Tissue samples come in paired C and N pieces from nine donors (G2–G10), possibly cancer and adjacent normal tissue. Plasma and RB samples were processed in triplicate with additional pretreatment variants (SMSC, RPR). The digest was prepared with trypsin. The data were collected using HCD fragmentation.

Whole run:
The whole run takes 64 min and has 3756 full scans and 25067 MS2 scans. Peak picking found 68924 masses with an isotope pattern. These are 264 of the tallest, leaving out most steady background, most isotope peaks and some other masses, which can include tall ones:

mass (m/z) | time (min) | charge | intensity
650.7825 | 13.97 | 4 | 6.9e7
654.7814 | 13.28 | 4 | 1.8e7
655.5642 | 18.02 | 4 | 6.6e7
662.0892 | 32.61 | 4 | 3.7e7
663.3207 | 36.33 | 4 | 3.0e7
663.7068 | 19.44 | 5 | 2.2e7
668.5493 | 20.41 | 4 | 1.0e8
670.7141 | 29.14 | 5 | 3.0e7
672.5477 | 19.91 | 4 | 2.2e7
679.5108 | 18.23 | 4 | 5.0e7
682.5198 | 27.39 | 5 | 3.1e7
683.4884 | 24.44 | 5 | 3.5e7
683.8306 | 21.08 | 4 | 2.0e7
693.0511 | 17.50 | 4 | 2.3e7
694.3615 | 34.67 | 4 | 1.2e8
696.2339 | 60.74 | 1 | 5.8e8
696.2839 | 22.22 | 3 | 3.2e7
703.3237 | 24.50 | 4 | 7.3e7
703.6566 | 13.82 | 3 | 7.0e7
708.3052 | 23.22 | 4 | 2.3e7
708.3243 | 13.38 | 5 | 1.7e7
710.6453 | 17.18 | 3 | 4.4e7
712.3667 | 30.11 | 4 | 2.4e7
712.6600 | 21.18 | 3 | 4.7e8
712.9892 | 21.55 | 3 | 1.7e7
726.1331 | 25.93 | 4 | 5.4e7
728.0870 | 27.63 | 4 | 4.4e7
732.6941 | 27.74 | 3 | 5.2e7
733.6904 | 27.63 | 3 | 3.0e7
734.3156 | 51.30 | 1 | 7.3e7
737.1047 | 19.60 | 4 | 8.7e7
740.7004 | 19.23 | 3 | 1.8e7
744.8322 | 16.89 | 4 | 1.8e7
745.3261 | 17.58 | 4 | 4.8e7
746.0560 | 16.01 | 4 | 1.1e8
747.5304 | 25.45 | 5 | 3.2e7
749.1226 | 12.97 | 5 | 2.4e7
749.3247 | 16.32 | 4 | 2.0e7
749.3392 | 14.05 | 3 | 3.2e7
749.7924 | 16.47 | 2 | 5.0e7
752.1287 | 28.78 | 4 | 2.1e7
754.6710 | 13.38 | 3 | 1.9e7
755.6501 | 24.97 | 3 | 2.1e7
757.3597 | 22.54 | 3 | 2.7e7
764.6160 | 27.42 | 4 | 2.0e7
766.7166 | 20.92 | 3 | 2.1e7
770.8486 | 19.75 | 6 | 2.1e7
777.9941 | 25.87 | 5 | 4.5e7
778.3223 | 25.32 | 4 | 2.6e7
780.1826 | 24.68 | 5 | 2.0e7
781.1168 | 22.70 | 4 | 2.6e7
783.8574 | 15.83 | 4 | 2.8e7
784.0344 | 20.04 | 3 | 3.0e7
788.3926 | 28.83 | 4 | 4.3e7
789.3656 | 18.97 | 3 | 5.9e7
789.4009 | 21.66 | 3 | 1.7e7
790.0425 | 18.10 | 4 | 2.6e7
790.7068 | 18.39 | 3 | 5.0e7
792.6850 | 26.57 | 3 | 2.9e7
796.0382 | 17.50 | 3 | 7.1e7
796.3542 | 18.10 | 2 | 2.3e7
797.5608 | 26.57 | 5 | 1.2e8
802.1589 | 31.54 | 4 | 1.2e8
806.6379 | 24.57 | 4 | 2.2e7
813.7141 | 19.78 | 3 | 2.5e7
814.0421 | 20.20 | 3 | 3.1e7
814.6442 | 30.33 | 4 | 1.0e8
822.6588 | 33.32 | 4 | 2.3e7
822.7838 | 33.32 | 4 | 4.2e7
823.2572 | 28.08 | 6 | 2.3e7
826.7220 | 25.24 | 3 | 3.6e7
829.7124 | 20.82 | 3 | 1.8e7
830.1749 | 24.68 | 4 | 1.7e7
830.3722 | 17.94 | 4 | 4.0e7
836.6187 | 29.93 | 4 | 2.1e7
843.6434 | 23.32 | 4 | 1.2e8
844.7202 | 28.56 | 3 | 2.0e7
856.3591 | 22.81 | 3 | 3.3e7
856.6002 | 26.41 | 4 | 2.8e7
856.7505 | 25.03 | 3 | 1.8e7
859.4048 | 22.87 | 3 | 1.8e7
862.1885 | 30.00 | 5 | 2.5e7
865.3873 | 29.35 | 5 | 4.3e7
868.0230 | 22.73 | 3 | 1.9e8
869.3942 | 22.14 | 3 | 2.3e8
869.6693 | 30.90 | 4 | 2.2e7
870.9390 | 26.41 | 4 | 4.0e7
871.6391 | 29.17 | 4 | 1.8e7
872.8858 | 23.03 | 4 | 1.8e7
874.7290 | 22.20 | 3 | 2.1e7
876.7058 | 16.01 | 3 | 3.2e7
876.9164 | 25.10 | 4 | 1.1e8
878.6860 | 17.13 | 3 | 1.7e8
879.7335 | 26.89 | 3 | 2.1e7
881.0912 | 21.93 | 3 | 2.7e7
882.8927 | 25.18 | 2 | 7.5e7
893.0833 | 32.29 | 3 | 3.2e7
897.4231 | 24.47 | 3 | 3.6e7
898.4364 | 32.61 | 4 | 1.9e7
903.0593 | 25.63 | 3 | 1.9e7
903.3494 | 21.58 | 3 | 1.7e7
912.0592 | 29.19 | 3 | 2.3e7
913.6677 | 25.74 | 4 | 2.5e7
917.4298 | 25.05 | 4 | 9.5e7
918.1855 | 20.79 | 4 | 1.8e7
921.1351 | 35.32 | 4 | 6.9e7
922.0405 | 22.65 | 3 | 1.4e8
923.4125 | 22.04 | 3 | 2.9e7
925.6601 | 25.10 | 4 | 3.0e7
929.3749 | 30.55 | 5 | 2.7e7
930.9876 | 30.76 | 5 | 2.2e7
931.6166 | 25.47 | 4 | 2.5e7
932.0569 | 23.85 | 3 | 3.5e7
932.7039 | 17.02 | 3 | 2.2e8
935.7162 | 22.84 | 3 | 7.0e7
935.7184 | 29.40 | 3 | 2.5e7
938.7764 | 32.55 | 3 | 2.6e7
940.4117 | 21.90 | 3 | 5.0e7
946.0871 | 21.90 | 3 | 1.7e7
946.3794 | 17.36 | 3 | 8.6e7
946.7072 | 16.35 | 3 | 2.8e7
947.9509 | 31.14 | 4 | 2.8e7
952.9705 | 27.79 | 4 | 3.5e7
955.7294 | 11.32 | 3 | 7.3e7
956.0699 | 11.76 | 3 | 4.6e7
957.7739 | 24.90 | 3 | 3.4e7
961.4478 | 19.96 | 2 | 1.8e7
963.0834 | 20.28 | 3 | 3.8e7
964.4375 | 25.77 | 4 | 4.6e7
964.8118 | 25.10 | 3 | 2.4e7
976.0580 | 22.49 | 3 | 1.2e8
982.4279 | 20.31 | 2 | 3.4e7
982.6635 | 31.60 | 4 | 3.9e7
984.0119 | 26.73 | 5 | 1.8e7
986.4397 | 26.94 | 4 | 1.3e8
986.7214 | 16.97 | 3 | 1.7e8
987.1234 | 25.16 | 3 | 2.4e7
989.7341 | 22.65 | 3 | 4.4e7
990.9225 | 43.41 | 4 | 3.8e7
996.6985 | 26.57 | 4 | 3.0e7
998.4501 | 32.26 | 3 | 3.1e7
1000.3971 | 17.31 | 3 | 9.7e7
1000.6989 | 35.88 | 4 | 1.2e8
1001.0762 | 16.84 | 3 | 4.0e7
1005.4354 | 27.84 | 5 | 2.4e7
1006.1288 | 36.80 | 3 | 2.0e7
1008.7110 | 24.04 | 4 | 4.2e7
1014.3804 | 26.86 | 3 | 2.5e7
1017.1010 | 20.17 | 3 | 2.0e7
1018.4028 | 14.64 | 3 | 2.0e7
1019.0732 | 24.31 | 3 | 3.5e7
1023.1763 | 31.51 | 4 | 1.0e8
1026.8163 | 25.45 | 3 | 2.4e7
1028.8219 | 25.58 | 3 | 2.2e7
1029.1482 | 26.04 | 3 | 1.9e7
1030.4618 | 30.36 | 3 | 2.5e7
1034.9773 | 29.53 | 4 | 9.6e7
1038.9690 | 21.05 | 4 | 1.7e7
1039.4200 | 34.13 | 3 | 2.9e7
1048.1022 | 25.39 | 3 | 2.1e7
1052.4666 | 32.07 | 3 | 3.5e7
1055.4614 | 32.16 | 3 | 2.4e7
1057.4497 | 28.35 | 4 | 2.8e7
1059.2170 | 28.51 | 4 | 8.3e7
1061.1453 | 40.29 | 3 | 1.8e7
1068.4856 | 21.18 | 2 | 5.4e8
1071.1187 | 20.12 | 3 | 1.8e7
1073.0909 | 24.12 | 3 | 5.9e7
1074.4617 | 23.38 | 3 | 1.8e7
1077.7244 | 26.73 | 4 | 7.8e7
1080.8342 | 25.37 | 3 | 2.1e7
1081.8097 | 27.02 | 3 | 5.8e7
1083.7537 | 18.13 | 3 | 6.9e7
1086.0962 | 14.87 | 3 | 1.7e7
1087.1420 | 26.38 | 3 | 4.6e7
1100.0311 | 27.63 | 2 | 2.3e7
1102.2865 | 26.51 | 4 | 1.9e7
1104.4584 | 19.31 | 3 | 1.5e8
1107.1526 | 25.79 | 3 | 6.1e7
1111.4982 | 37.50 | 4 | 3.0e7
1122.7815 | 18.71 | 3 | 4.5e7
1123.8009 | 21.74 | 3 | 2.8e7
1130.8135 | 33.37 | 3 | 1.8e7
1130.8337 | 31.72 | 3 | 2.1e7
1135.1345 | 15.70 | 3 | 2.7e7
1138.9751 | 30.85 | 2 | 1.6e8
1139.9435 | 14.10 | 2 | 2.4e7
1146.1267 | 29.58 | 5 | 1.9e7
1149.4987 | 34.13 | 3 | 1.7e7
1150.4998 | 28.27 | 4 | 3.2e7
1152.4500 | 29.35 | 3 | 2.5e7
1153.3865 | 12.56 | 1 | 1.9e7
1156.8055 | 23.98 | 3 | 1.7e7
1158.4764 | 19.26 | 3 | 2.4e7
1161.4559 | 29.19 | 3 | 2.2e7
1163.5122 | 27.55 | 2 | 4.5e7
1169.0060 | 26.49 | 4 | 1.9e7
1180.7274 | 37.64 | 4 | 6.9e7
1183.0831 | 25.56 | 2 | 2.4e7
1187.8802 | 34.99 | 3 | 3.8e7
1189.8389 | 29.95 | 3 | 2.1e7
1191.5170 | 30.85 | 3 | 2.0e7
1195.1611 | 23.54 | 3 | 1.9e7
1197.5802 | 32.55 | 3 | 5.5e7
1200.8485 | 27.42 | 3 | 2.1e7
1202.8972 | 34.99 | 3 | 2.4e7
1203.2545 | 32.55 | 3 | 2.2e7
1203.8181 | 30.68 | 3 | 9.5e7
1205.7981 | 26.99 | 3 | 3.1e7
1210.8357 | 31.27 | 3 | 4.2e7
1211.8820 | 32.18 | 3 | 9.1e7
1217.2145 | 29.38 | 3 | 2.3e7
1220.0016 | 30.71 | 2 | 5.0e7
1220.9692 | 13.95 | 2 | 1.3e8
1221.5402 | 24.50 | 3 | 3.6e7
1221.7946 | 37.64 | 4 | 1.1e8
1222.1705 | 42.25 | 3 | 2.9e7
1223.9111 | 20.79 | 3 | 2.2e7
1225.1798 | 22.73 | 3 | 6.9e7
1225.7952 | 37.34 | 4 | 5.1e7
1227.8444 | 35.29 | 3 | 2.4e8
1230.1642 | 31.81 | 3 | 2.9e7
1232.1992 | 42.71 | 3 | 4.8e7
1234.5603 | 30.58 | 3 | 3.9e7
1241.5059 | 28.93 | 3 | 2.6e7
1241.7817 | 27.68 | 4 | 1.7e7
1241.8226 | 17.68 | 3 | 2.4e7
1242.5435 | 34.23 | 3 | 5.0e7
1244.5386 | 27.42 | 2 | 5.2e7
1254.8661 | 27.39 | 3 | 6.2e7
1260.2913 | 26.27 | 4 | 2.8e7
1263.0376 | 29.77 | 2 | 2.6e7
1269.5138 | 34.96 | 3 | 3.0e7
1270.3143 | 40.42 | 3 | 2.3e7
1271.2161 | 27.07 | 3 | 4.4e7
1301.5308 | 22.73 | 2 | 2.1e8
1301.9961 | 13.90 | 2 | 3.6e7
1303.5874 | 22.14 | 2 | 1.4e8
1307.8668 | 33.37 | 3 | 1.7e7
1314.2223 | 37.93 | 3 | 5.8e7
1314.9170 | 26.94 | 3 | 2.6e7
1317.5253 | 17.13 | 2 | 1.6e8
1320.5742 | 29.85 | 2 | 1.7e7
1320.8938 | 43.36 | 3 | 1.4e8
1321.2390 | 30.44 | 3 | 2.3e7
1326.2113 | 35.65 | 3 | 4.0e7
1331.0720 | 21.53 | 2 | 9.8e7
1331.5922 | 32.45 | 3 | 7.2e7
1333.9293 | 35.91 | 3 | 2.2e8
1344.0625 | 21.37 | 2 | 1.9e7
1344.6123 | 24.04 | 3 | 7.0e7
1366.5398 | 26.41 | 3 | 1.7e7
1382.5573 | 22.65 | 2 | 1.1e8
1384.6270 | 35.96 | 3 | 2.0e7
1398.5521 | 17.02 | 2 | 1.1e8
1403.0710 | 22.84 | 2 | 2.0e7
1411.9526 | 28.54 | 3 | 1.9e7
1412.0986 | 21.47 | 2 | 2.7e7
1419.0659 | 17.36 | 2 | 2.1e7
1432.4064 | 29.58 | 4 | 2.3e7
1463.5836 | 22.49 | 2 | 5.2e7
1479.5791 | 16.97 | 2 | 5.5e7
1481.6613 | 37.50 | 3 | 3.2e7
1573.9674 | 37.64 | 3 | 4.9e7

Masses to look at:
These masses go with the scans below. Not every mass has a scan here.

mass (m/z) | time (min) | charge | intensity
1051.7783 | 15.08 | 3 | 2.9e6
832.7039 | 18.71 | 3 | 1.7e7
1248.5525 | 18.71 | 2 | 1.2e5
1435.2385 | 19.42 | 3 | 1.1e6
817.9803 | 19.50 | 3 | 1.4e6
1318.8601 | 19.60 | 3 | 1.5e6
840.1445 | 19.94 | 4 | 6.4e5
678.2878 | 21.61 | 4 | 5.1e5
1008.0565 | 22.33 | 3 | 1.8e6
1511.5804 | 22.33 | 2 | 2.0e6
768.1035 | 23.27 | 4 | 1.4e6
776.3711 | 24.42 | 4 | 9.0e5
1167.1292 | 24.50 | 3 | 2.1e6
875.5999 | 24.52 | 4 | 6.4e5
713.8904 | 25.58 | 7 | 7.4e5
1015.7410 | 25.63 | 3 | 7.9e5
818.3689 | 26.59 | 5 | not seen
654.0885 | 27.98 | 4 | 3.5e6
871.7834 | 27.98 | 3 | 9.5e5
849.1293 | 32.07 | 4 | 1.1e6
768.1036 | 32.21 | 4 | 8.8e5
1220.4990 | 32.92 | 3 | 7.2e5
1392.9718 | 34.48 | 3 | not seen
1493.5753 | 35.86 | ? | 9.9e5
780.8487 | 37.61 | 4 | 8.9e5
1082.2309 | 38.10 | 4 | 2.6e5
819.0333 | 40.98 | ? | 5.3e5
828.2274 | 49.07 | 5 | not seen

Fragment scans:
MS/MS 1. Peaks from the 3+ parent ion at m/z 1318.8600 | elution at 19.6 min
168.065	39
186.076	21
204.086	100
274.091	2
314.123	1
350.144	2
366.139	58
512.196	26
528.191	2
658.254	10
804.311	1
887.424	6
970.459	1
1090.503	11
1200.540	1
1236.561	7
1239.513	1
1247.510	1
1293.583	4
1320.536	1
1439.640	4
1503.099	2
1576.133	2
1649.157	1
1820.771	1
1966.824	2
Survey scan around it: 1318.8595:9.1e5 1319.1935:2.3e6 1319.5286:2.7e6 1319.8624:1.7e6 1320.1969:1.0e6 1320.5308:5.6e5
Interpretation: not identified

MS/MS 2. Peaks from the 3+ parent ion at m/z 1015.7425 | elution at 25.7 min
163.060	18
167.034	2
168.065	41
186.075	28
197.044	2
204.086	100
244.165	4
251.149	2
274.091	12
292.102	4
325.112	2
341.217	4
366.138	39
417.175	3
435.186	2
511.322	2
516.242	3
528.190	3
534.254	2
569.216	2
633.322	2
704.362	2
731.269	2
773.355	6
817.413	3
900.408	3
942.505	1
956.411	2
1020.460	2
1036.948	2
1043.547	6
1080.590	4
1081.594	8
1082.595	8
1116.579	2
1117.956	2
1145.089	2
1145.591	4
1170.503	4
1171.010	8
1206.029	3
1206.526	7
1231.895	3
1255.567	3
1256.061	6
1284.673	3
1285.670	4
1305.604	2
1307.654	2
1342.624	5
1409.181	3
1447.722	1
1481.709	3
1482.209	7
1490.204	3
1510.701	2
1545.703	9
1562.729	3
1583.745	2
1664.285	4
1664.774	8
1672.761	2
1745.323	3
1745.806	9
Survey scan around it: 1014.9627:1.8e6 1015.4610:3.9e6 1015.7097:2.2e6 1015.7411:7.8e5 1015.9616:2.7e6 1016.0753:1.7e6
Interpretation: none found

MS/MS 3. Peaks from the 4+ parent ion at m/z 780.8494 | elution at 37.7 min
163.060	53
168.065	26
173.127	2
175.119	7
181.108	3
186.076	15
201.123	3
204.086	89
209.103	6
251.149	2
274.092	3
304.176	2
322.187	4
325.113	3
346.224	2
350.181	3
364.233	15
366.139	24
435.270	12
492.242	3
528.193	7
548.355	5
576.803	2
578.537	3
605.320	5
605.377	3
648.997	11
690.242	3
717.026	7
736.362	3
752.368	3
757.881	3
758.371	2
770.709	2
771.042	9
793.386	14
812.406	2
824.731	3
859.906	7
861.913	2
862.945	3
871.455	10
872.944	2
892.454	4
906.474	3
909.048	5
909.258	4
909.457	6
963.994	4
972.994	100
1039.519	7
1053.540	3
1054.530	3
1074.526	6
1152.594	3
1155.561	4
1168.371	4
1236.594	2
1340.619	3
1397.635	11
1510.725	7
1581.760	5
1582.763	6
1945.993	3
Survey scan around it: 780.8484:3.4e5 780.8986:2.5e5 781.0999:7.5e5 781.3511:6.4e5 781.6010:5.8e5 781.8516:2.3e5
Interpretation: LLHALGGDDFLGMLNR plus an N-glycan near 1378 Da; its composition is open
Assignment confidence: strong
Matched peaks:
  168.065 ox HexNAc-2H2O
  175.119 y1
  181.108 internal-HA-CO
  186.076 ox HexNAc-H2O
  204.086 ox HexNAc
  209.103 internal-HA
  251.149 internal-LH
  322.187 internal-LHA
  346.224 b3-H2O
  364.233 b3
  366.139 ox HexHexNAc
  435.270 b4
  528.193 ox Hex2HexNAc
  548.355 b5
  576.803 b11^2+
  605.320 b12^2+
  605.377 b6
  648.997 Y1^3+
  758.371 y14^2+
  770.709 Y3^3+
  824.731 Y4^3+
  871.455 Y0^2+
  892.454 b9
  972.994 Y1^2+
  1039.519 b10
  1074.526 Y2^2+
  1152.594 b11
  1155.561 Y3^2+
  1236.594 Y4^2+

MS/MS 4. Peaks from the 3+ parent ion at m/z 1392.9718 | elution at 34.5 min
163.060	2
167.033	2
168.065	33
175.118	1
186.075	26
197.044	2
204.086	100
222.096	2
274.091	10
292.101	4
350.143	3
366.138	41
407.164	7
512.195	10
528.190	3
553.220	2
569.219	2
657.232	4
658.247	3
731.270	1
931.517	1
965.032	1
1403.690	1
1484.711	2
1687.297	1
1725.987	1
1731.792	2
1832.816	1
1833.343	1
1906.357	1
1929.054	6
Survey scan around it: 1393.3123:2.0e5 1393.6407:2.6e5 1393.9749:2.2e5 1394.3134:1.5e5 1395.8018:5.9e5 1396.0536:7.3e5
Interpretation: unknown

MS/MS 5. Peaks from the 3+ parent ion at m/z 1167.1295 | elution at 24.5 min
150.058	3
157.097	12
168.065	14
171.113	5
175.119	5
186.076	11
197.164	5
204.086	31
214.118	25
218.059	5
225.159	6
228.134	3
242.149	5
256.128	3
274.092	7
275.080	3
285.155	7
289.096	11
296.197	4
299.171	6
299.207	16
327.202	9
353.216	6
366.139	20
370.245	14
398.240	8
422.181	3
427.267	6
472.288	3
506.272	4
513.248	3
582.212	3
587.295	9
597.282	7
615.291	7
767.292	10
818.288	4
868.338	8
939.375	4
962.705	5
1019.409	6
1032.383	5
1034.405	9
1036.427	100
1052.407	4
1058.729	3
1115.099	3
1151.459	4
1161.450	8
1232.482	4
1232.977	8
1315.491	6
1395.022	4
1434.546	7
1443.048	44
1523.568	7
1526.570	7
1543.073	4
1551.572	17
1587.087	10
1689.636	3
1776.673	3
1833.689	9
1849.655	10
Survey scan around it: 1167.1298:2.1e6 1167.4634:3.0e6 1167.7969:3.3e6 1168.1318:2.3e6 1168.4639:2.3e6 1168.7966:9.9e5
Interpretation: GVGLAGC[Carbamidomethyl]PSAC[Carbamidomethyl]QC[Carbamidomethyl]NPHGSYGGTC[Carbamidomethyl]DPATGQC[Carbamidomethyl]SC[Carbamidomethyl]R
Assignment confidence: very strong
Matched peaks:
  157.097 b2
  171.113 internal-GL
  175.119 y1
  214.118 b3
  218.059 internal-GC[Carbamidomethyl]
  242.149 internal-GLA
  256.128 internal-PSA
  275.080 internal-C[Carbamidomethyl]N
  289.096 internal-C[Carbamidomethyl]Q
  299.171 internal-GLAG
  299.207 a4
  327.202 b4
  370.245 a5
  398.240 b5
  422.181 y3
  582.212 y4
  587.295 a7
  597.282 b7-H2O
  615.291 b7
  767.292 y6
  868.338 y7
  939.375 y8
  1019.409 y9-NH3
  1034.405 y19^2+
  1036.427 y9
  1115.099 y31^3+
  1151.459 y10
  1161.450 p-NH3^3+
  1232.482 b24^2+
  1232.977 b24^2+ 13C
  1315.491 y23^2+
  1434.546 y26-NH3^2+
  1443.048 y26^2+
  1526.570 y14
  1543.073 y28-NH3^2+
  1551.572 y28^2+
  1587.087 y29^2+
  1689.636 y15
  1776.673 y16
  1833.689 y17

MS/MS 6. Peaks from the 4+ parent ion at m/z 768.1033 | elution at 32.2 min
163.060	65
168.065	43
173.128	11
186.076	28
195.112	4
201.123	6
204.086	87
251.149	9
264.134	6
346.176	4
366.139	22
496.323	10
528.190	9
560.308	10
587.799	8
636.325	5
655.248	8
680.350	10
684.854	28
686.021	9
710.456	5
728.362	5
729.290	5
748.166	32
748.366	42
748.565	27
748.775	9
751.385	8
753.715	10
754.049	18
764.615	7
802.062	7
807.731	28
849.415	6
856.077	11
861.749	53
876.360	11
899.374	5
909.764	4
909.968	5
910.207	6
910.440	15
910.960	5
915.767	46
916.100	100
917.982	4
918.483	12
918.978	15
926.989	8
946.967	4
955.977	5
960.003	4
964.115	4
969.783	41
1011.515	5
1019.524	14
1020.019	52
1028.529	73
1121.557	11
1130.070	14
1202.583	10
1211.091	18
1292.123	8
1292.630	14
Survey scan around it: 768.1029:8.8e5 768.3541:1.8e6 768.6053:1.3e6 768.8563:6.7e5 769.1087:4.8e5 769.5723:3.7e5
Interpretation: no reliable match

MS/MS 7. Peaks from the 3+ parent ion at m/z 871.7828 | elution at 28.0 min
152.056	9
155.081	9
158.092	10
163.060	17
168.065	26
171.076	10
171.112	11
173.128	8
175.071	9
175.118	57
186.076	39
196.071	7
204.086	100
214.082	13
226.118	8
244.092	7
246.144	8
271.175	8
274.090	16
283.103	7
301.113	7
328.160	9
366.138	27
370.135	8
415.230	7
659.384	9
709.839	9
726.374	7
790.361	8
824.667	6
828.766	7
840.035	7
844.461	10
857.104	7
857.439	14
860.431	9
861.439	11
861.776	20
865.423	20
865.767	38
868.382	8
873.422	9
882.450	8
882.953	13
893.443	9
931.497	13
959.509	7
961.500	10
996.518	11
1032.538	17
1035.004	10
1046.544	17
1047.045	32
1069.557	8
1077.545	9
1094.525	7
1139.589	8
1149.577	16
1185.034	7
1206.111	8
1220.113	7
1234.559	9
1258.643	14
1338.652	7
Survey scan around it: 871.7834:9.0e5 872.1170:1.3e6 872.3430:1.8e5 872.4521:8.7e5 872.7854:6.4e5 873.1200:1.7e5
Interpretation: GSSSSVTSRVYQVSRTSGGAGGLGSLR
Assignment confidence: strong
Matched peaks:
  158.092 y1-NH3
  175.118 y1
  214.082 b3-H2O
  271.175 y2-NH3
  301.113 b4-H2O
  415.230 y4-NH3
  659.384 y7
  844.461 y10
  865.767 p-H2O^3+
  931.497 y11
  1032.538 y12
  1035.004 b22^2+
  1046.544 y21-NH3^2+
  1047.045 y21-NH3^2+ 13C
  1094.525 b11-NH3
  1139.589 y23-NH3^2+
  1220.113 b26^2+
  1258.643 y14-NH3
  1338.652 b13

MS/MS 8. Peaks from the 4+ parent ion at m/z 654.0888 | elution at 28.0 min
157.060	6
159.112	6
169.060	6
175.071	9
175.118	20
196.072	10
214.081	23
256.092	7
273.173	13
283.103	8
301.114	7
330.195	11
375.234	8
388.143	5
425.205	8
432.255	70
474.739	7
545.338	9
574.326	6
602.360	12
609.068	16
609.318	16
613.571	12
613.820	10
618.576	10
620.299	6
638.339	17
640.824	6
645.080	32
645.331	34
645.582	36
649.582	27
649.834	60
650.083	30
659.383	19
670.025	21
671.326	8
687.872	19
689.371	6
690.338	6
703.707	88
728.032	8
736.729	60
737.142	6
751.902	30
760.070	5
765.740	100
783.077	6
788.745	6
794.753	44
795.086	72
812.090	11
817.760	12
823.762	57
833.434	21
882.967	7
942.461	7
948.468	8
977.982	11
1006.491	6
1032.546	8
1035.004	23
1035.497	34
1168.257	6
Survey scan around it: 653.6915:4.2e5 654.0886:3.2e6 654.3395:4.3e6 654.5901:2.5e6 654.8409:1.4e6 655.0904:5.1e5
Same neutral mass as scan 7, at another charge and at about the same time. The peaks in common include that scan's b22^2+, y1, y7 and y12.
Interpretation: GSSSSVTSRVYQVSRTSGGAGGLGSLR
Assignment confidence: very strong
Matched peaks:
  157.060 internal-SS-H2O
  175.071 internal-SS
  175.118 y1
  214.081 b3-H2O
  273.173 y5^2+
  301.114 b4-H2O
  330.195 y7^2+
  375.234 y3
  388.143 b5-H2O
  425.205 b9^2+
  432.255 y4
  474.739 b10^2+
  545.338 y5
  602.360 y6
  620.299 b12^2+
  638.339 y14^2+
  649.582 p-H2O^4+
  649.834 p-NH3^4+
  650.083 p-NH3^4+ 13C
  659.383 y7
  670.025 y20^3+
  671.326 b21^3+
  687.872 y15^2+
  690.338 b22^3+
  703.707 y21^3+
  728.032 b23^3+
  736.729 y22^3+
  751.902 y16^2+
  765.740 y23^3+
  794.753 y24^3+
  795.086 y24^3+ 13C
  823.762 y25^3+
  833.434 y17^2+
  882.967 y18^2+
  942.461 b19^2+
  948.468 b10
  977.982 b20^2+
  1006.491 b21^2+
  1032.546 y12
  1035.004 b22^2+
  1035.497 b22^2+ 13C

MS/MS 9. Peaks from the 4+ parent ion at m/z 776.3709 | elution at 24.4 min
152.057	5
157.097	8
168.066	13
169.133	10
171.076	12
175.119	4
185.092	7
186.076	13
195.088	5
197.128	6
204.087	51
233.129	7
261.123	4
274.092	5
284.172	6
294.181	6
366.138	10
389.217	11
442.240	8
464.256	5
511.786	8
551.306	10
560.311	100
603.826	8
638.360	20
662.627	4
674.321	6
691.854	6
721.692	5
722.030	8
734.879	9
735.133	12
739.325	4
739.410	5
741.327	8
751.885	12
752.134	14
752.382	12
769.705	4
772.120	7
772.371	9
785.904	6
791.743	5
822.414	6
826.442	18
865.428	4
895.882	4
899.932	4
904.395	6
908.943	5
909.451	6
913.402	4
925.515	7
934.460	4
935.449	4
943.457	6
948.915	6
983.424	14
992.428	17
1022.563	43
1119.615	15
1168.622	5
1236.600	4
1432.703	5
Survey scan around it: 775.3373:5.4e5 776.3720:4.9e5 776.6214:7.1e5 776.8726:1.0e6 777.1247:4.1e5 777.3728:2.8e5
Interpretation: EQM[Oxidation]EQRINSENSFSEASSLSLKSSIER
Assignment confidence: weak
Matched peaks:
  175.119 y1
  551.306 y10-H2O^2+
  560.311 y10^2+
  603.826 y11^2+
  772.120 p-NH3^4+
  772.371 p-NH3^4+ 13C
  904.395 b15-H2O^2+
  913.402 b15^2+
  948.915 b16^2+
  983.424 b17-H2O^2+
  992.428 b17^2+
  1119.615 y10

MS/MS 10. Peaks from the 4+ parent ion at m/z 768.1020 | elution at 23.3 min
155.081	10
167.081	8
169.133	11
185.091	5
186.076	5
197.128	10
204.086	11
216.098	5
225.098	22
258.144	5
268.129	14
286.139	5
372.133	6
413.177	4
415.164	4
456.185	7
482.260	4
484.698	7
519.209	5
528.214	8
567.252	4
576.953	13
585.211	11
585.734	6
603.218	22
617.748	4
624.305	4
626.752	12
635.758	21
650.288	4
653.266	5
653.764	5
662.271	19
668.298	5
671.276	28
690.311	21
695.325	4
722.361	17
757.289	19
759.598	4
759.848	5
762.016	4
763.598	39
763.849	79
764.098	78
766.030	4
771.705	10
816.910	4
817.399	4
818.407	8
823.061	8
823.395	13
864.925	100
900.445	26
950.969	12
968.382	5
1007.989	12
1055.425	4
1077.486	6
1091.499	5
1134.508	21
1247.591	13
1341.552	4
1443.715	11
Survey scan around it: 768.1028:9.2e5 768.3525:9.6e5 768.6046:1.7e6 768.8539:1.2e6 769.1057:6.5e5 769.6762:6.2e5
Interpretation: SHM[Oxidation]SGSPGPGGSNTAPSTPVIGGSDKPGMEEK
Assignment confidence: very strong
Matched peaks:
  155.081 internal-PG
  167.081 internal-SP-H2O
  169.133 internal-PV-CO
  185.091 internal-SP
  197.128 internal-PV
  216.098 internal-NT
  225.098 b2
  258.144 y2-H2O
  268.129 internal-PST-H2O
  286.139 internal-PST
  372.133 b3
  413.177 internal-PGGSN
  415.164 internal-PGME
  456.185 b10^2+
  482.260 internal-PSTPV
  484.698 b11^2+
  519.209 y4-NH3
  528.214 b12^2+
  576.953 y17^3+
  585.211 b6-H2O
  603.218 b6
  624.305 y12^2+
  626.752 b14-H2O^2+
  635.758 b14^2+
  662.271 b15-H2O^2+
  671.276 b15^2+
  690.311 y6
  722.361 y14^2+
  757.289 b8
  763.598 p-H2O^4+
  763.849 p-NH3^4+
  764.098 p-NH3^4+ 13C
  771.705 y24^3+
  818.407 y7
  823.061 y26^3+
  823.395 y26^3+ 13C
  864.925 y17^2+
  900.445 y18^2+
  950.969 y19^2+
  968.382 b11
  1007.989 y20^2+
  1055.425 b12
  1077.486 y10
  1134.508 y11
  1247.591 y12
  1341.552 b15
  1443.715 y14

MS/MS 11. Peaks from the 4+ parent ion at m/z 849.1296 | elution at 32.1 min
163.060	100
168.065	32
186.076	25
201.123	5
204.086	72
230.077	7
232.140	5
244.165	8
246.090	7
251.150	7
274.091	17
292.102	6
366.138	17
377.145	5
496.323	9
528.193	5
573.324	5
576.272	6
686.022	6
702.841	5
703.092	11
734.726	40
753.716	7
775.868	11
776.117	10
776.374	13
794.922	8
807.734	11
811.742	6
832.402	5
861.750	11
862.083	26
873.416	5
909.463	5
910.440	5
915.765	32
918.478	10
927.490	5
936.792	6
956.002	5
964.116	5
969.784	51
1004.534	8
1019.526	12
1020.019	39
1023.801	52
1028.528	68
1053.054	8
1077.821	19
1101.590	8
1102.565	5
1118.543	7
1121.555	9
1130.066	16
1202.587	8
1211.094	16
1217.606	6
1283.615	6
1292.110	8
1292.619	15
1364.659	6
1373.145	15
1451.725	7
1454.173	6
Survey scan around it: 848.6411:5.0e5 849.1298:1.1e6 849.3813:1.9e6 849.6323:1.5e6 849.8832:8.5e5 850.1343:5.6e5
Interpretation: no reliable match

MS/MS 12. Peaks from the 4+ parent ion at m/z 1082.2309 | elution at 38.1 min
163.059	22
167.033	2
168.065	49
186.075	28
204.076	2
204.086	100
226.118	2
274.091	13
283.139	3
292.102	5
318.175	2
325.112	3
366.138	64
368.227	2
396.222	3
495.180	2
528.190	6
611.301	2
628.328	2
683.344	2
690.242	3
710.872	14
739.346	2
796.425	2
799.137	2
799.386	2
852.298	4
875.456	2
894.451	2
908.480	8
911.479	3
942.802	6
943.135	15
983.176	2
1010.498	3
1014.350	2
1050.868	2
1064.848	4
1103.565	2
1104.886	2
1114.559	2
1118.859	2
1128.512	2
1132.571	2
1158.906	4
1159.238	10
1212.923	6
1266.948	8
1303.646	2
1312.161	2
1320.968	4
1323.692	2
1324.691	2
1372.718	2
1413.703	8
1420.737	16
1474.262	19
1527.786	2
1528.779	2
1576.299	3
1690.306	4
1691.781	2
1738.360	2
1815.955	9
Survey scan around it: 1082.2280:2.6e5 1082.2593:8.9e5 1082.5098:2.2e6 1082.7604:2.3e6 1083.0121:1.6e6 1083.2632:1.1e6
Interpretation: no reliable match

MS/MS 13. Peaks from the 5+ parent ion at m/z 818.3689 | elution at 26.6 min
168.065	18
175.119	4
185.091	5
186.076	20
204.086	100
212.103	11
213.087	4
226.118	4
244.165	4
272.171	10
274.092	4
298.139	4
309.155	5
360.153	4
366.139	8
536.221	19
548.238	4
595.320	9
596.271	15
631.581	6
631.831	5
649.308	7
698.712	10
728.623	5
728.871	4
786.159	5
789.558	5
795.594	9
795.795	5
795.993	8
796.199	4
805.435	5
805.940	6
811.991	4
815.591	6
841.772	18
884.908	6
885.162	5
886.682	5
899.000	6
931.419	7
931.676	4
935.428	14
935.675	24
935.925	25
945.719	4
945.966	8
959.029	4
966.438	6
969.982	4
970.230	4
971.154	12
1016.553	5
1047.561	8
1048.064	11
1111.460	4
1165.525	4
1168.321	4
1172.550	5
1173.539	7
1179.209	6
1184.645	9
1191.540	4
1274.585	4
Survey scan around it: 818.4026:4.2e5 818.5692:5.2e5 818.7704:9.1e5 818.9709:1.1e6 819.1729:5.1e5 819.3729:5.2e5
Interpretation: none found

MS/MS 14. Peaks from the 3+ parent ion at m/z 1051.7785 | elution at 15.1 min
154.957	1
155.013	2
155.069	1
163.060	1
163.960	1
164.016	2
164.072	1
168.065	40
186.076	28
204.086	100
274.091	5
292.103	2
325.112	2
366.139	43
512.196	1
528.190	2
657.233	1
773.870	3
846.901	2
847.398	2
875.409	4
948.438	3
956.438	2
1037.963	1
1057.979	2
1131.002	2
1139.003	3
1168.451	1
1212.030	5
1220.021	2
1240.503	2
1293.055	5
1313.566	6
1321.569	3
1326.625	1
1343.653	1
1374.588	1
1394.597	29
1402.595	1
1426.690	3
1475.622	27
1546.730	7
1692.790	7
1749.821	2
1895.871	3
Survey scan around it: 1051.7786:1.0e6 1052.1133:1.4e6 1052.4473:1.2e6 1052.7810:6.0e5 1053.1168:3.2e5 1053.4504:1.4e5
Interpretation: unknown

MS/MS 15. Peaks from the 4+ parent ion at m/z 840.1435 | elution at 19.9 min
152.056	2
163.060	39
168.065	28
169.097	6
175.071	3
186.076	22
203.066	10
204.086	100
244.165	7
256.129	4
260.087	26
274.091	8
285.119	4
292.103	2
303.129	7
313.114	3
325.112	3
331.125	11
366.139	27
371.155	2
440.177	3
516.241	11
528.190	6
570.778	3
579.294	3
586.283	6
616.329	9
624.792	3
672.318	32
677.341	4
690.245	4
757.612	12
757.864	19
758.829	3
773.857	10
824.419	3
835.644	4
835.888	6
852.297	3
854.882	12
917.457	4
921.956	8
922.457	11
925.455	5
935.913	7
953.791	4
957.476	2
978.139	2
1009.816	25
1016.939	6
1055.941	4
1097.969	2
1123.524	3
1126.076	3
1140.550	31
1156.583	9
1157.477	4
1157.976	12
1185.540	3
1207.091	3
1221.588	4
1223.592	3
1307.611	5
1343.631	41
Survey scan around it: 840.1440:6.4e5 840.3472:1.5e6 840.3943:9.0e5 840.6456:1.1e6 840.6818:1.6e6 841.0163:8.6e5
Interpretation: SDGAPASDSKPGSSEAAPSSK[Carbamidomethyl]ETPAATEAPSSTPK
Assignment confidence: very weak
Other candidates: SDGAPASDSKPGSSEAAPSSKE[Carbamidomethyl]TPAATEAPSSTPK (very weak)
Matched peaks for the first candidate:
  175.071 a2
  203.066 b2
  244.165 y2
  256.129 internal-PAS
  260.087 b3
  303.129 a4
  313.114 b4-H2O
  331.125 b4
  371.155 internal-PASD
  586.283 internal-PSSK[Carbamidomethyl]E
  616.329 y6
  835.644 p-H2O^4+
  835.888 p-NH3^4+
  917.457 y9
  921.956 y18^2+
  922.457 y18^2+ 13C
  953.791 y29^3+
  957.476 y19^2+
  1009.816 y31^3+
  1156.583 y12
  1185.540 b25^2+
  1221.588 y25^2+

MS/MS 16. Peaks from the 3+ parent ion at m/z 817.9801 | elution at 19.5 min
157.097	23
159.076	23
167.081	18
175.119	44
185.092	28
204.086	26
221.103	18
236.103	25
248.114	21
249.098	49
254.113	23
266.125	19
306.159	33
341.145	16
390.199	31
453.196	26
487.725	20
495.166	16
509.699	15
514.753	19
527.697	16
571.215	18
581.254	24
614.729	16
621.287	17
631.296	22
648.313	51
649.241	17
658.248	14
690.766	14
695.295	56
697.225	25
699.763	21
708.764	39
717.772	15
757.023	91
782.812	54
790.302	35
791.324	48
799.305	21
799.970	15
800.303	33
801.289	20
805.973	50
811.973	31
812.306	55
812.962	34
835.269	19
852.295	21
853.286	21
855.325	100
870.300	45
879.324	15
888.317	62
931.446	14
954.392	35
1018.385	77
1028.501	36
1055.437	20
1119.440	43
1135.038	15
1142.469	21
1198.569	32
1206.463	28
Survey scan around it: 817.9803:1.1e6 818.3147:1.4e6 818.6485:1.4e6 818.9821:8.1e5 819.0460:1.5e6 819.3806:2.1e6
Interpretation: QHMDSDSSPSSSSTYC[Carbamidomethyl]NQM[Oxidation]MR
Assignment confidence: moderate
Other candidates: QHMDSDSSPSSSSTYC[Carbamidomethyl]NQMM[Oxidation]R (very weak)
Matched peaks for the first candidate:
  157.097 internal-SP-CO
  167.081 internal-SP-H2O
  175.119 y1
  185.092 internal-SP
  248.114 b2-H2O
  249.098 b2-NH3
  266.125 b2
  306.159 y2
  453.196 y3
  495.166 b4-NH3
  509.699 y7^2+
  527.697 b10-H2O^2+
  571.215 b11-H2O^2+
  581.254 y4
  614.729 b12-H2O^2+
  631.296 y5-CH4SO
  658.248 b13-H2O^2+
  690.766 y11^2+
  695.295 y5
  697.225 b6-NH3
  708.764 b14-H2O^2+
  717.772 b14^2+
  782.812 y13^2+
  790.302 b15-H2O^2+
  791.324 y6-CH4SO
  799.305 b15^2+
  801.289 b7
  811.973 p-H2O^3+
  812.306 p-NH3^3+
  855.325 y6
  870.300 b8-H2O
  879.324 b16^2+
  888.317 b8
  954.392 y7-CH4SO
  1018.385 y7
  1055.437 y8-CH4SO
  1119.440 y8
  1142.469 y9-CH4SO
  1206.463 y9

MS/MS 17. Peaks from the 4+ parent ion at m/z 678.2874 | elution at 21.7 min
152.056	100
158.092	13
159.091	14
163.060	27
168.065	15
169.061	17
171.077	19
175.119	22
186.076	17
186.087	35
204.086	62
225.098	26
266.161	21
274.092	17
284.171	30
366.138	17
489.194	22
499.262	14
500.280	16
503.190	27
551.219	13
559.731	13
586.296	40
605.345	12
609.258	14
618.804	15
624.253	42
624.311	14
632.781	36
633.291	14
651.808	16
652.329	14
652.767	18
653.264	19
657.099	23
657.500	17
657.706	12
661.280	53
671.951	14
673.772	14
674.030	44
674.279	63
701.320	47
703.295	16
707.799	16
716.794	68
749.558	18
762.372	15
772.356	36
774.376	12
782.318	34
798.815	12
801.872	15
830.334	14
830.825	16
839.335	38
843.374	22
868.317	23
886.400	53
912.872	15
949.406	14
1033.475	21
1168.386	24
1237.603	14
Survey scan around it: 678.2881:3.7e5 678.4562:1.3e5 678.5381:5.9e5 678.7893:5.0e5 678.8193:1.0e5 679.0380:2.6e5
Interpretation: HSDDNGQNHLEGQMNFNADSSQHK
Assignment confidence: very strong
Matched peaks:
  158.092 internal-GQ-CO
  186.087 internal-GQ
  225.098 b2
  266.161 y2-H2O
  284.171 y2
  499.262 y4
  503.190 b9^2+
  551.219 b10-NH3^2+
  559.731 b10^2+
  586.296 y5
  624.253 b11^2+
  652.767 b12^2+
  653.264 b12^2+ 13C
  674.030 p-NH3^4+
  674.279 p-NH3^4+ 13C
  701.320 y6
  716.794 b13^2+
  772.356 y7
  782.318 b14^2+
  830.334 b15-H2O^2+
  830.825 b15-NH3^2+
  839.335 b15^2+
  868.317 b8
  886.400 y8
  912.872 b16^2+
  1033.475 y9

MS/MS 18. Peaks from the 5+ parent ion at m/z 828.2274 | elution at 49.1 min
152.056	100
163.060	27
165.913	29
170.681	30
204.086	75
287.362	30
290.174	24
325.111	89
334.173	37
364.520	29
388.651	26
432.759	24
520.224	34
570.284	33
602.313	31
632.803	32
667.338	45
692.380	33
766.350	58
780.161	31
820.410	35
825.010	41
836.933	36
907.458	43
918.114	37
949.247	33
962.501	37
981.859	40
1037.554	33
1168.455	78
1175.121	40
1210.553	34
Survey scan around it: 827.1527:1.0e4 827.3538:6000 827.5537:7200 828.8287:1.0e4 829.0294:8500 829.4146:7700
Interpretation: KPC[Carbamidomethyl]PDPAPVQLIVQFLEQASKPSVNEQNQVQPPPDNK
Assignment confidence: weak
Matched peaks:
  334.173 y6^2+
  570.284 y5
  602.313 b11^2+
  667.338 y6
  766.350 b7
  836.933 b15-H2O^2+

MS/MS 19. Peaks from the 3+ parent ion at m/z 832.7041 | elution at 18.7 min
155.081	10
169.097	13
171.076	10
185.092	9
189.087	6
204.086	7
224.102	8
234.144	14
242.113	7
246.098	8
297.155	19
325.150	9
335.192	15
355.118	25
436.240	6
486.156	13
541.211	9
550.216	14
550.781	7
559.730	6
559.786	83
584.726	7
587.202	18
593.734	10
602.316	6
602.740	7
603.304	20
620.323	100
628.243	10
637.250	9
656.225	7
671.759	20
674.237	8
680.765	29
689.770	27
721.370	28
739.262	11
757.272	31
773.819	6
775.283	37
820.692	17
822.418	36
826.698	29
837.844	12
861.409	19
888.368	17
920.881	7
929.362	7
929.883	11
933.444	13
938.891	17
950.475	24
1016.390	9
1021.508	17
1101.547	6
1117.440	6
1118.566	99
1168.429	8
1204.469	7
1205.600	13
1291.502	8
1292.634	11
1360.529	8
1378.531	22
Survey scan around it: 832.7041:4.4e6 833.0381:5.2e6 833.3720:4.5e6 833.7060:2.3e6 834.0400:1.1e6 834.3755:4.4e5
Interpretation: GC[Carbamidomethyl]HMTSTPGSTSSSPAQTTPSTTSK
Assignment confidence: very strong
Matched peaks:
  155.081 internal-PG
  169.097 internal-PA
  171.076 internal-TS-H2O
  185.092 internal-SP
  189.087 internal-TS
  224.102 internal-PGS-H2O
  234.144 y2
  242.113 internal-PGS
  297.155 internal-PAQ
  335.192 y3
  355.118 b3
  436.240 y4
  486.156 b4
  550.216 b11-H2O^2+
  550.781 y11-H2O^2+
  559.786 y11^2+
  587.202 b5
  593.734 b12-H2O^2+
  602.316 y6-H2O
  602.740 b12^2+
  603.304 y12^2+
  620.323 y6
  637.250 b13-H2O^2+
  656.225 b6-H2O
  674.237 b6
  680.765 b14-H2O^2+
  689.770 b14^2+
  721.370 y7
  757.272 b7-H2O
  773.819 b16^2+
  775.283 b7
  822.418 y8
  826.698 p-H2O^3+
  837.844 b17^2+
  861.409 y18^2+
  888.368 b18^2+
  929.362 b9
  929.883 b19-H2O^2+
  933.444 y9-NH3
  938.891 b19^2+
  950.475 y9
  1016.390 b10
  1021.508 y10
  1101.547 y11-NH3
  1117.440 b11
  1118.566 y11
  1204.469 b12
  1205.600 y12
  1291.502 b13
  1292.634 y13
  1360.529 b14-H2O
  1378.531 b14

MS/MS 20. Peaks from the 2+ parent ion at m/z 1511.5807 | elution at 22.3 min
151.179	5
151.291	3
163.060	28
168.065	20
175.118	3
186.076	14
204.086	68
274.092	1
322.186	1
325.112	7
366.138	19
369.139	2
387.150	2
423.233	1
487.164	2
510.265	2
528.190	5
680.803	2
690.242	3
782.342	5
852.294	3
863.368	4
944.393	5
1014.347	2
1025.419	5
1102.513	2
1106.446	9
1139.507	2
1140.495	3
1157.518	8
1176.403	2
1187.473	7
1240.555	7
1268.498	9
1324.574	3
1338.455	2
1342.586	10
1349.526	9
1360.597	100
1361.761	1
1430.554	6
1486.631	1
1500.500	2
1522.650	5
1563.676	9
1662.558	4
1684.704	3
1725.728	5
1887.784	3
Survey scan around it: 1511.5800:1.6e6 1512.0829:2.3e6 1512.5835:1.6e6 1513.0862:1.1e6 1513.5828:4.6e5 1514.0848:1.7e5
Interpretation: EEQFN[Glycan:HexNAc2Hex9]STFR
Assignment confidence: strong
Matched peaks:
  168.065 ox HexNAc-2H2O
  175.118 y1
  186.076 ox HexNAc-H2O
  204.086 ox HexNAc
  322.186 y2
  366.138 ox HexHexNAc
  369.139 b3-H2O
  387.150 b3
  423.233 y3
  510.265 y4
  528.190 ox Hex2HexNAc
  680.803 Y1^2+
  782.342 Y2^2+
  863.368 Y3^2+
  944.393 Y4^2+
  1025.419 Y5^2+
  1157.518 Y0
  1360.597 Y1
  1563.676 Y2
  1725.728 Y3
  1887.784 Y4

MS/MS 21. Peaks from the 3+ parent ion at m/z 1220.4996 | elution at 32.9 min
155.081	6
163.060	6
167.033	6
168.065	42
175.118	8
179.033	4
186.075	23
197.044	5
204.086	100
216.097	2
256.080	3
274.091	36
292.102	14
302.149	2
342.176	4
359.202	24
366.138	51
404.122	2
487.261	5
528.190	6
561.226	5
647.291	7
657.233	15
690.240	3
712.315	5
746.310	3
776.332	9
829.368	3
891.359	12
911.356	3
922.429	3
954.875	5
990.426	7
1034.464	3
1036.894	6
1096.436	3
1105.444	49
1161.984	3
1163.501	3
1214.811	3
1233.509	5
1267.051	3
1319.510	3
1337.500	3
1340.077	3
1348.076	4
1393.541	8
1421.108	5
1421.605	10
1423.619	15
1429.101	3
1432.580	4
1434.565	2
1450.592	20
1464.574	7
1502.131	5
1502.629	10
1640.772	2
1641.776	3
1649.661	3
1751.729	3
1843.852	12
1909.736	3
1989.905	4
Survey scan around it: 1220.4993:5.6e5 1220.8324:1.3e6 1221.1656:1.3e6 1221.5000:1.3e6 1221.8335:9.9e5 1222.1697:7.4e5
Interpretation: IYTGGSSYTC[Carbamidomethyl]SC[Carbamidomethyl]LPGFSGDGQAC[Carbamidomethyl]QDVDEC[Carbamidomethyl]QPSR
Assignment confidence: very strong
Matched peaks:
  175.118 y1
  216.097 internal-TGG
  302.149 internal-PGF
  342.176 y3-NH3
  359.202 y3
  404.122 internal-C[Carbamidomethyl]QD
  487.261 y4
  561.226 internal-PGFSGD
  647.291 y5
  776.332 y6
  829.368 b8
  891.359 y7
  911.356 y16^2+
  954.875 y17^2+
  990.426 y8
  1096.436 y20-H2O^2+
  1105.444 y9
  1161.984 y21^2+
  1214.811 p-NH3^3+
  1233.509 y10
  1337.500 b12
  1393.541 y11
  1432.580 b13-H2O
  1450.592 b13
  1464.574 y12
  1649.661 y14
  1751.729 b16

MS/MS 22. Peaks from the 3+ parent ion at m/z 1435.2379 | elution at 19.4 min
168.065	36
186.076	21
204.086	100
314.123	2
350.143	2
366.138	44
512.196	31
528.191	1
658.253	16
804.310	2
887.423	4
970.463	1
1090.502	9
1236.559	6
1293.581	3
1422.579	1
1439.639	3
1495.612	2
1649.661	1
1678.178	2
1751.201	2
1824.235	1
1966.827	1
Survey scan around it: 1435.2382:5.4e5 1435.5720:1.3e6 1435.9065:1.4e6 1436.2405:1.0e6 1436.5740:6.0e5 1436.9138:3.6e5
Interpretation: none found

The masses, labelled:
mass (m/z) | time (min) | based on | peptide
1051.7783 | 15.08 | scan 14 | unknown
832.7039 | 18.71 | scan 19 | GC[Carbamidomethyl]HMTSTPGSTSSSPAQTTPSTTSK
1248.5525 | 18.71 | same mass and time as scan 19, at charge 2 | GC[Carbamidomethyl]HMTSTPGSTSSSPAQTTPSTTSK
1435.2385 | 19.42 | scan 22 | unknown
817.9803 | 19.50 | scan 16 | QHMDSDSSPSSSSTYC[Carbamidomethyl]NQM[Oxidation]MR (site uncertain)
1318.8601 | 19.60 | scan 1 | unknown
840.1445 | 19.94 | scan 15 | SDGAPASDSKPGSSEAAPSSK[Carbamidomethyl]ETPAATEAPSSTPK (only a guess)
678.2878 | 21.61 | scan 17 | HSDDNGQNHLEGQMNFNADSSQHK
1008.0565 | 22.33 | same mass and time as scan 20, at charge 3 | EEQFN[Glycan:HexNAc2Hex9]STFR
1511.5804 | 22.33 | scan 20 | EEQFN[Glycan:HexNAc2Hex9]STFR
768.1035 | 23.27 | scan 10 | SHM[Oxidation]SGSPGPGGSNTAPSTPVIGGSDKPGMEEK
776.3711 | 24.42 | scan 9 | EQM[Oxidation]EQRINSENSFSEASSLSLKSSIER (only a guess)
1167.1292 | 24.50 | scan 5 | GVGLAGC[Carbamidomethyl]PSAC[Carbamidomethyl]QC[Carbamidomethyl]NPHGSYGGTC[Carbamidomethyl]DPATGQC[Carbamidomethyl]SC[Carbamidomethyl]R
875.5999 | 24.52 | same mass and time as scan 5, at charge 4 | GVGLAGC[Carbamidomethyl]PSAC[Carbamidomethyl]QC[Carbamidomethyl]NPHGSYGGTC[Carbamidomethyl]DPATGQC[Carbamidomethyl]SC[Carbamidomethyl]R
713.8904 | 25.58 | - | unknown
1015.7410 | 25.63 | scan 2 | unknown
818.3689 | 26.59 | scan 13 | unknown
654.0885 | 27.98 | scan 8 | GSSSSVTSRVYQVSRTSGGAGGLGSLR
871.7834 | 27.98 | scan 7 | GSSSSVTSRVYQVSRTSGGAGGLGSLR
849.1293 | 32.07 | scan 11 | unknown
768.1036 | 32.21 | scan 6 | unknown
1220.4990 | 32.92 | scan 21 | IYTGGSSYTC[Carbamidomethyl]SC[Carbamidomethyl]LPGFSGDGQAC[Carbamidomethyl]QDVDEC[Carbamidomethyl]QPSR
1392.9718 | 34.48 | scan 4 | unknown
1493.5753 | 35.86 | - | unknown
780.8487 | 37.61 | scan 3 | LLHALGGDDFLGMLNR, glycosylated (about 1378 Da of glycan, composition uncertain)
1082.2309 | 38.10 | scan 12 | unknown
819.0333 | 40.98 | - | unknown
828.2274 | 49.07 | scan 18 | KPC[Carbamidomethyl]PDPAPVQLIVQFLEQASKPSVNEQNQVQPPPDNK (uncertain)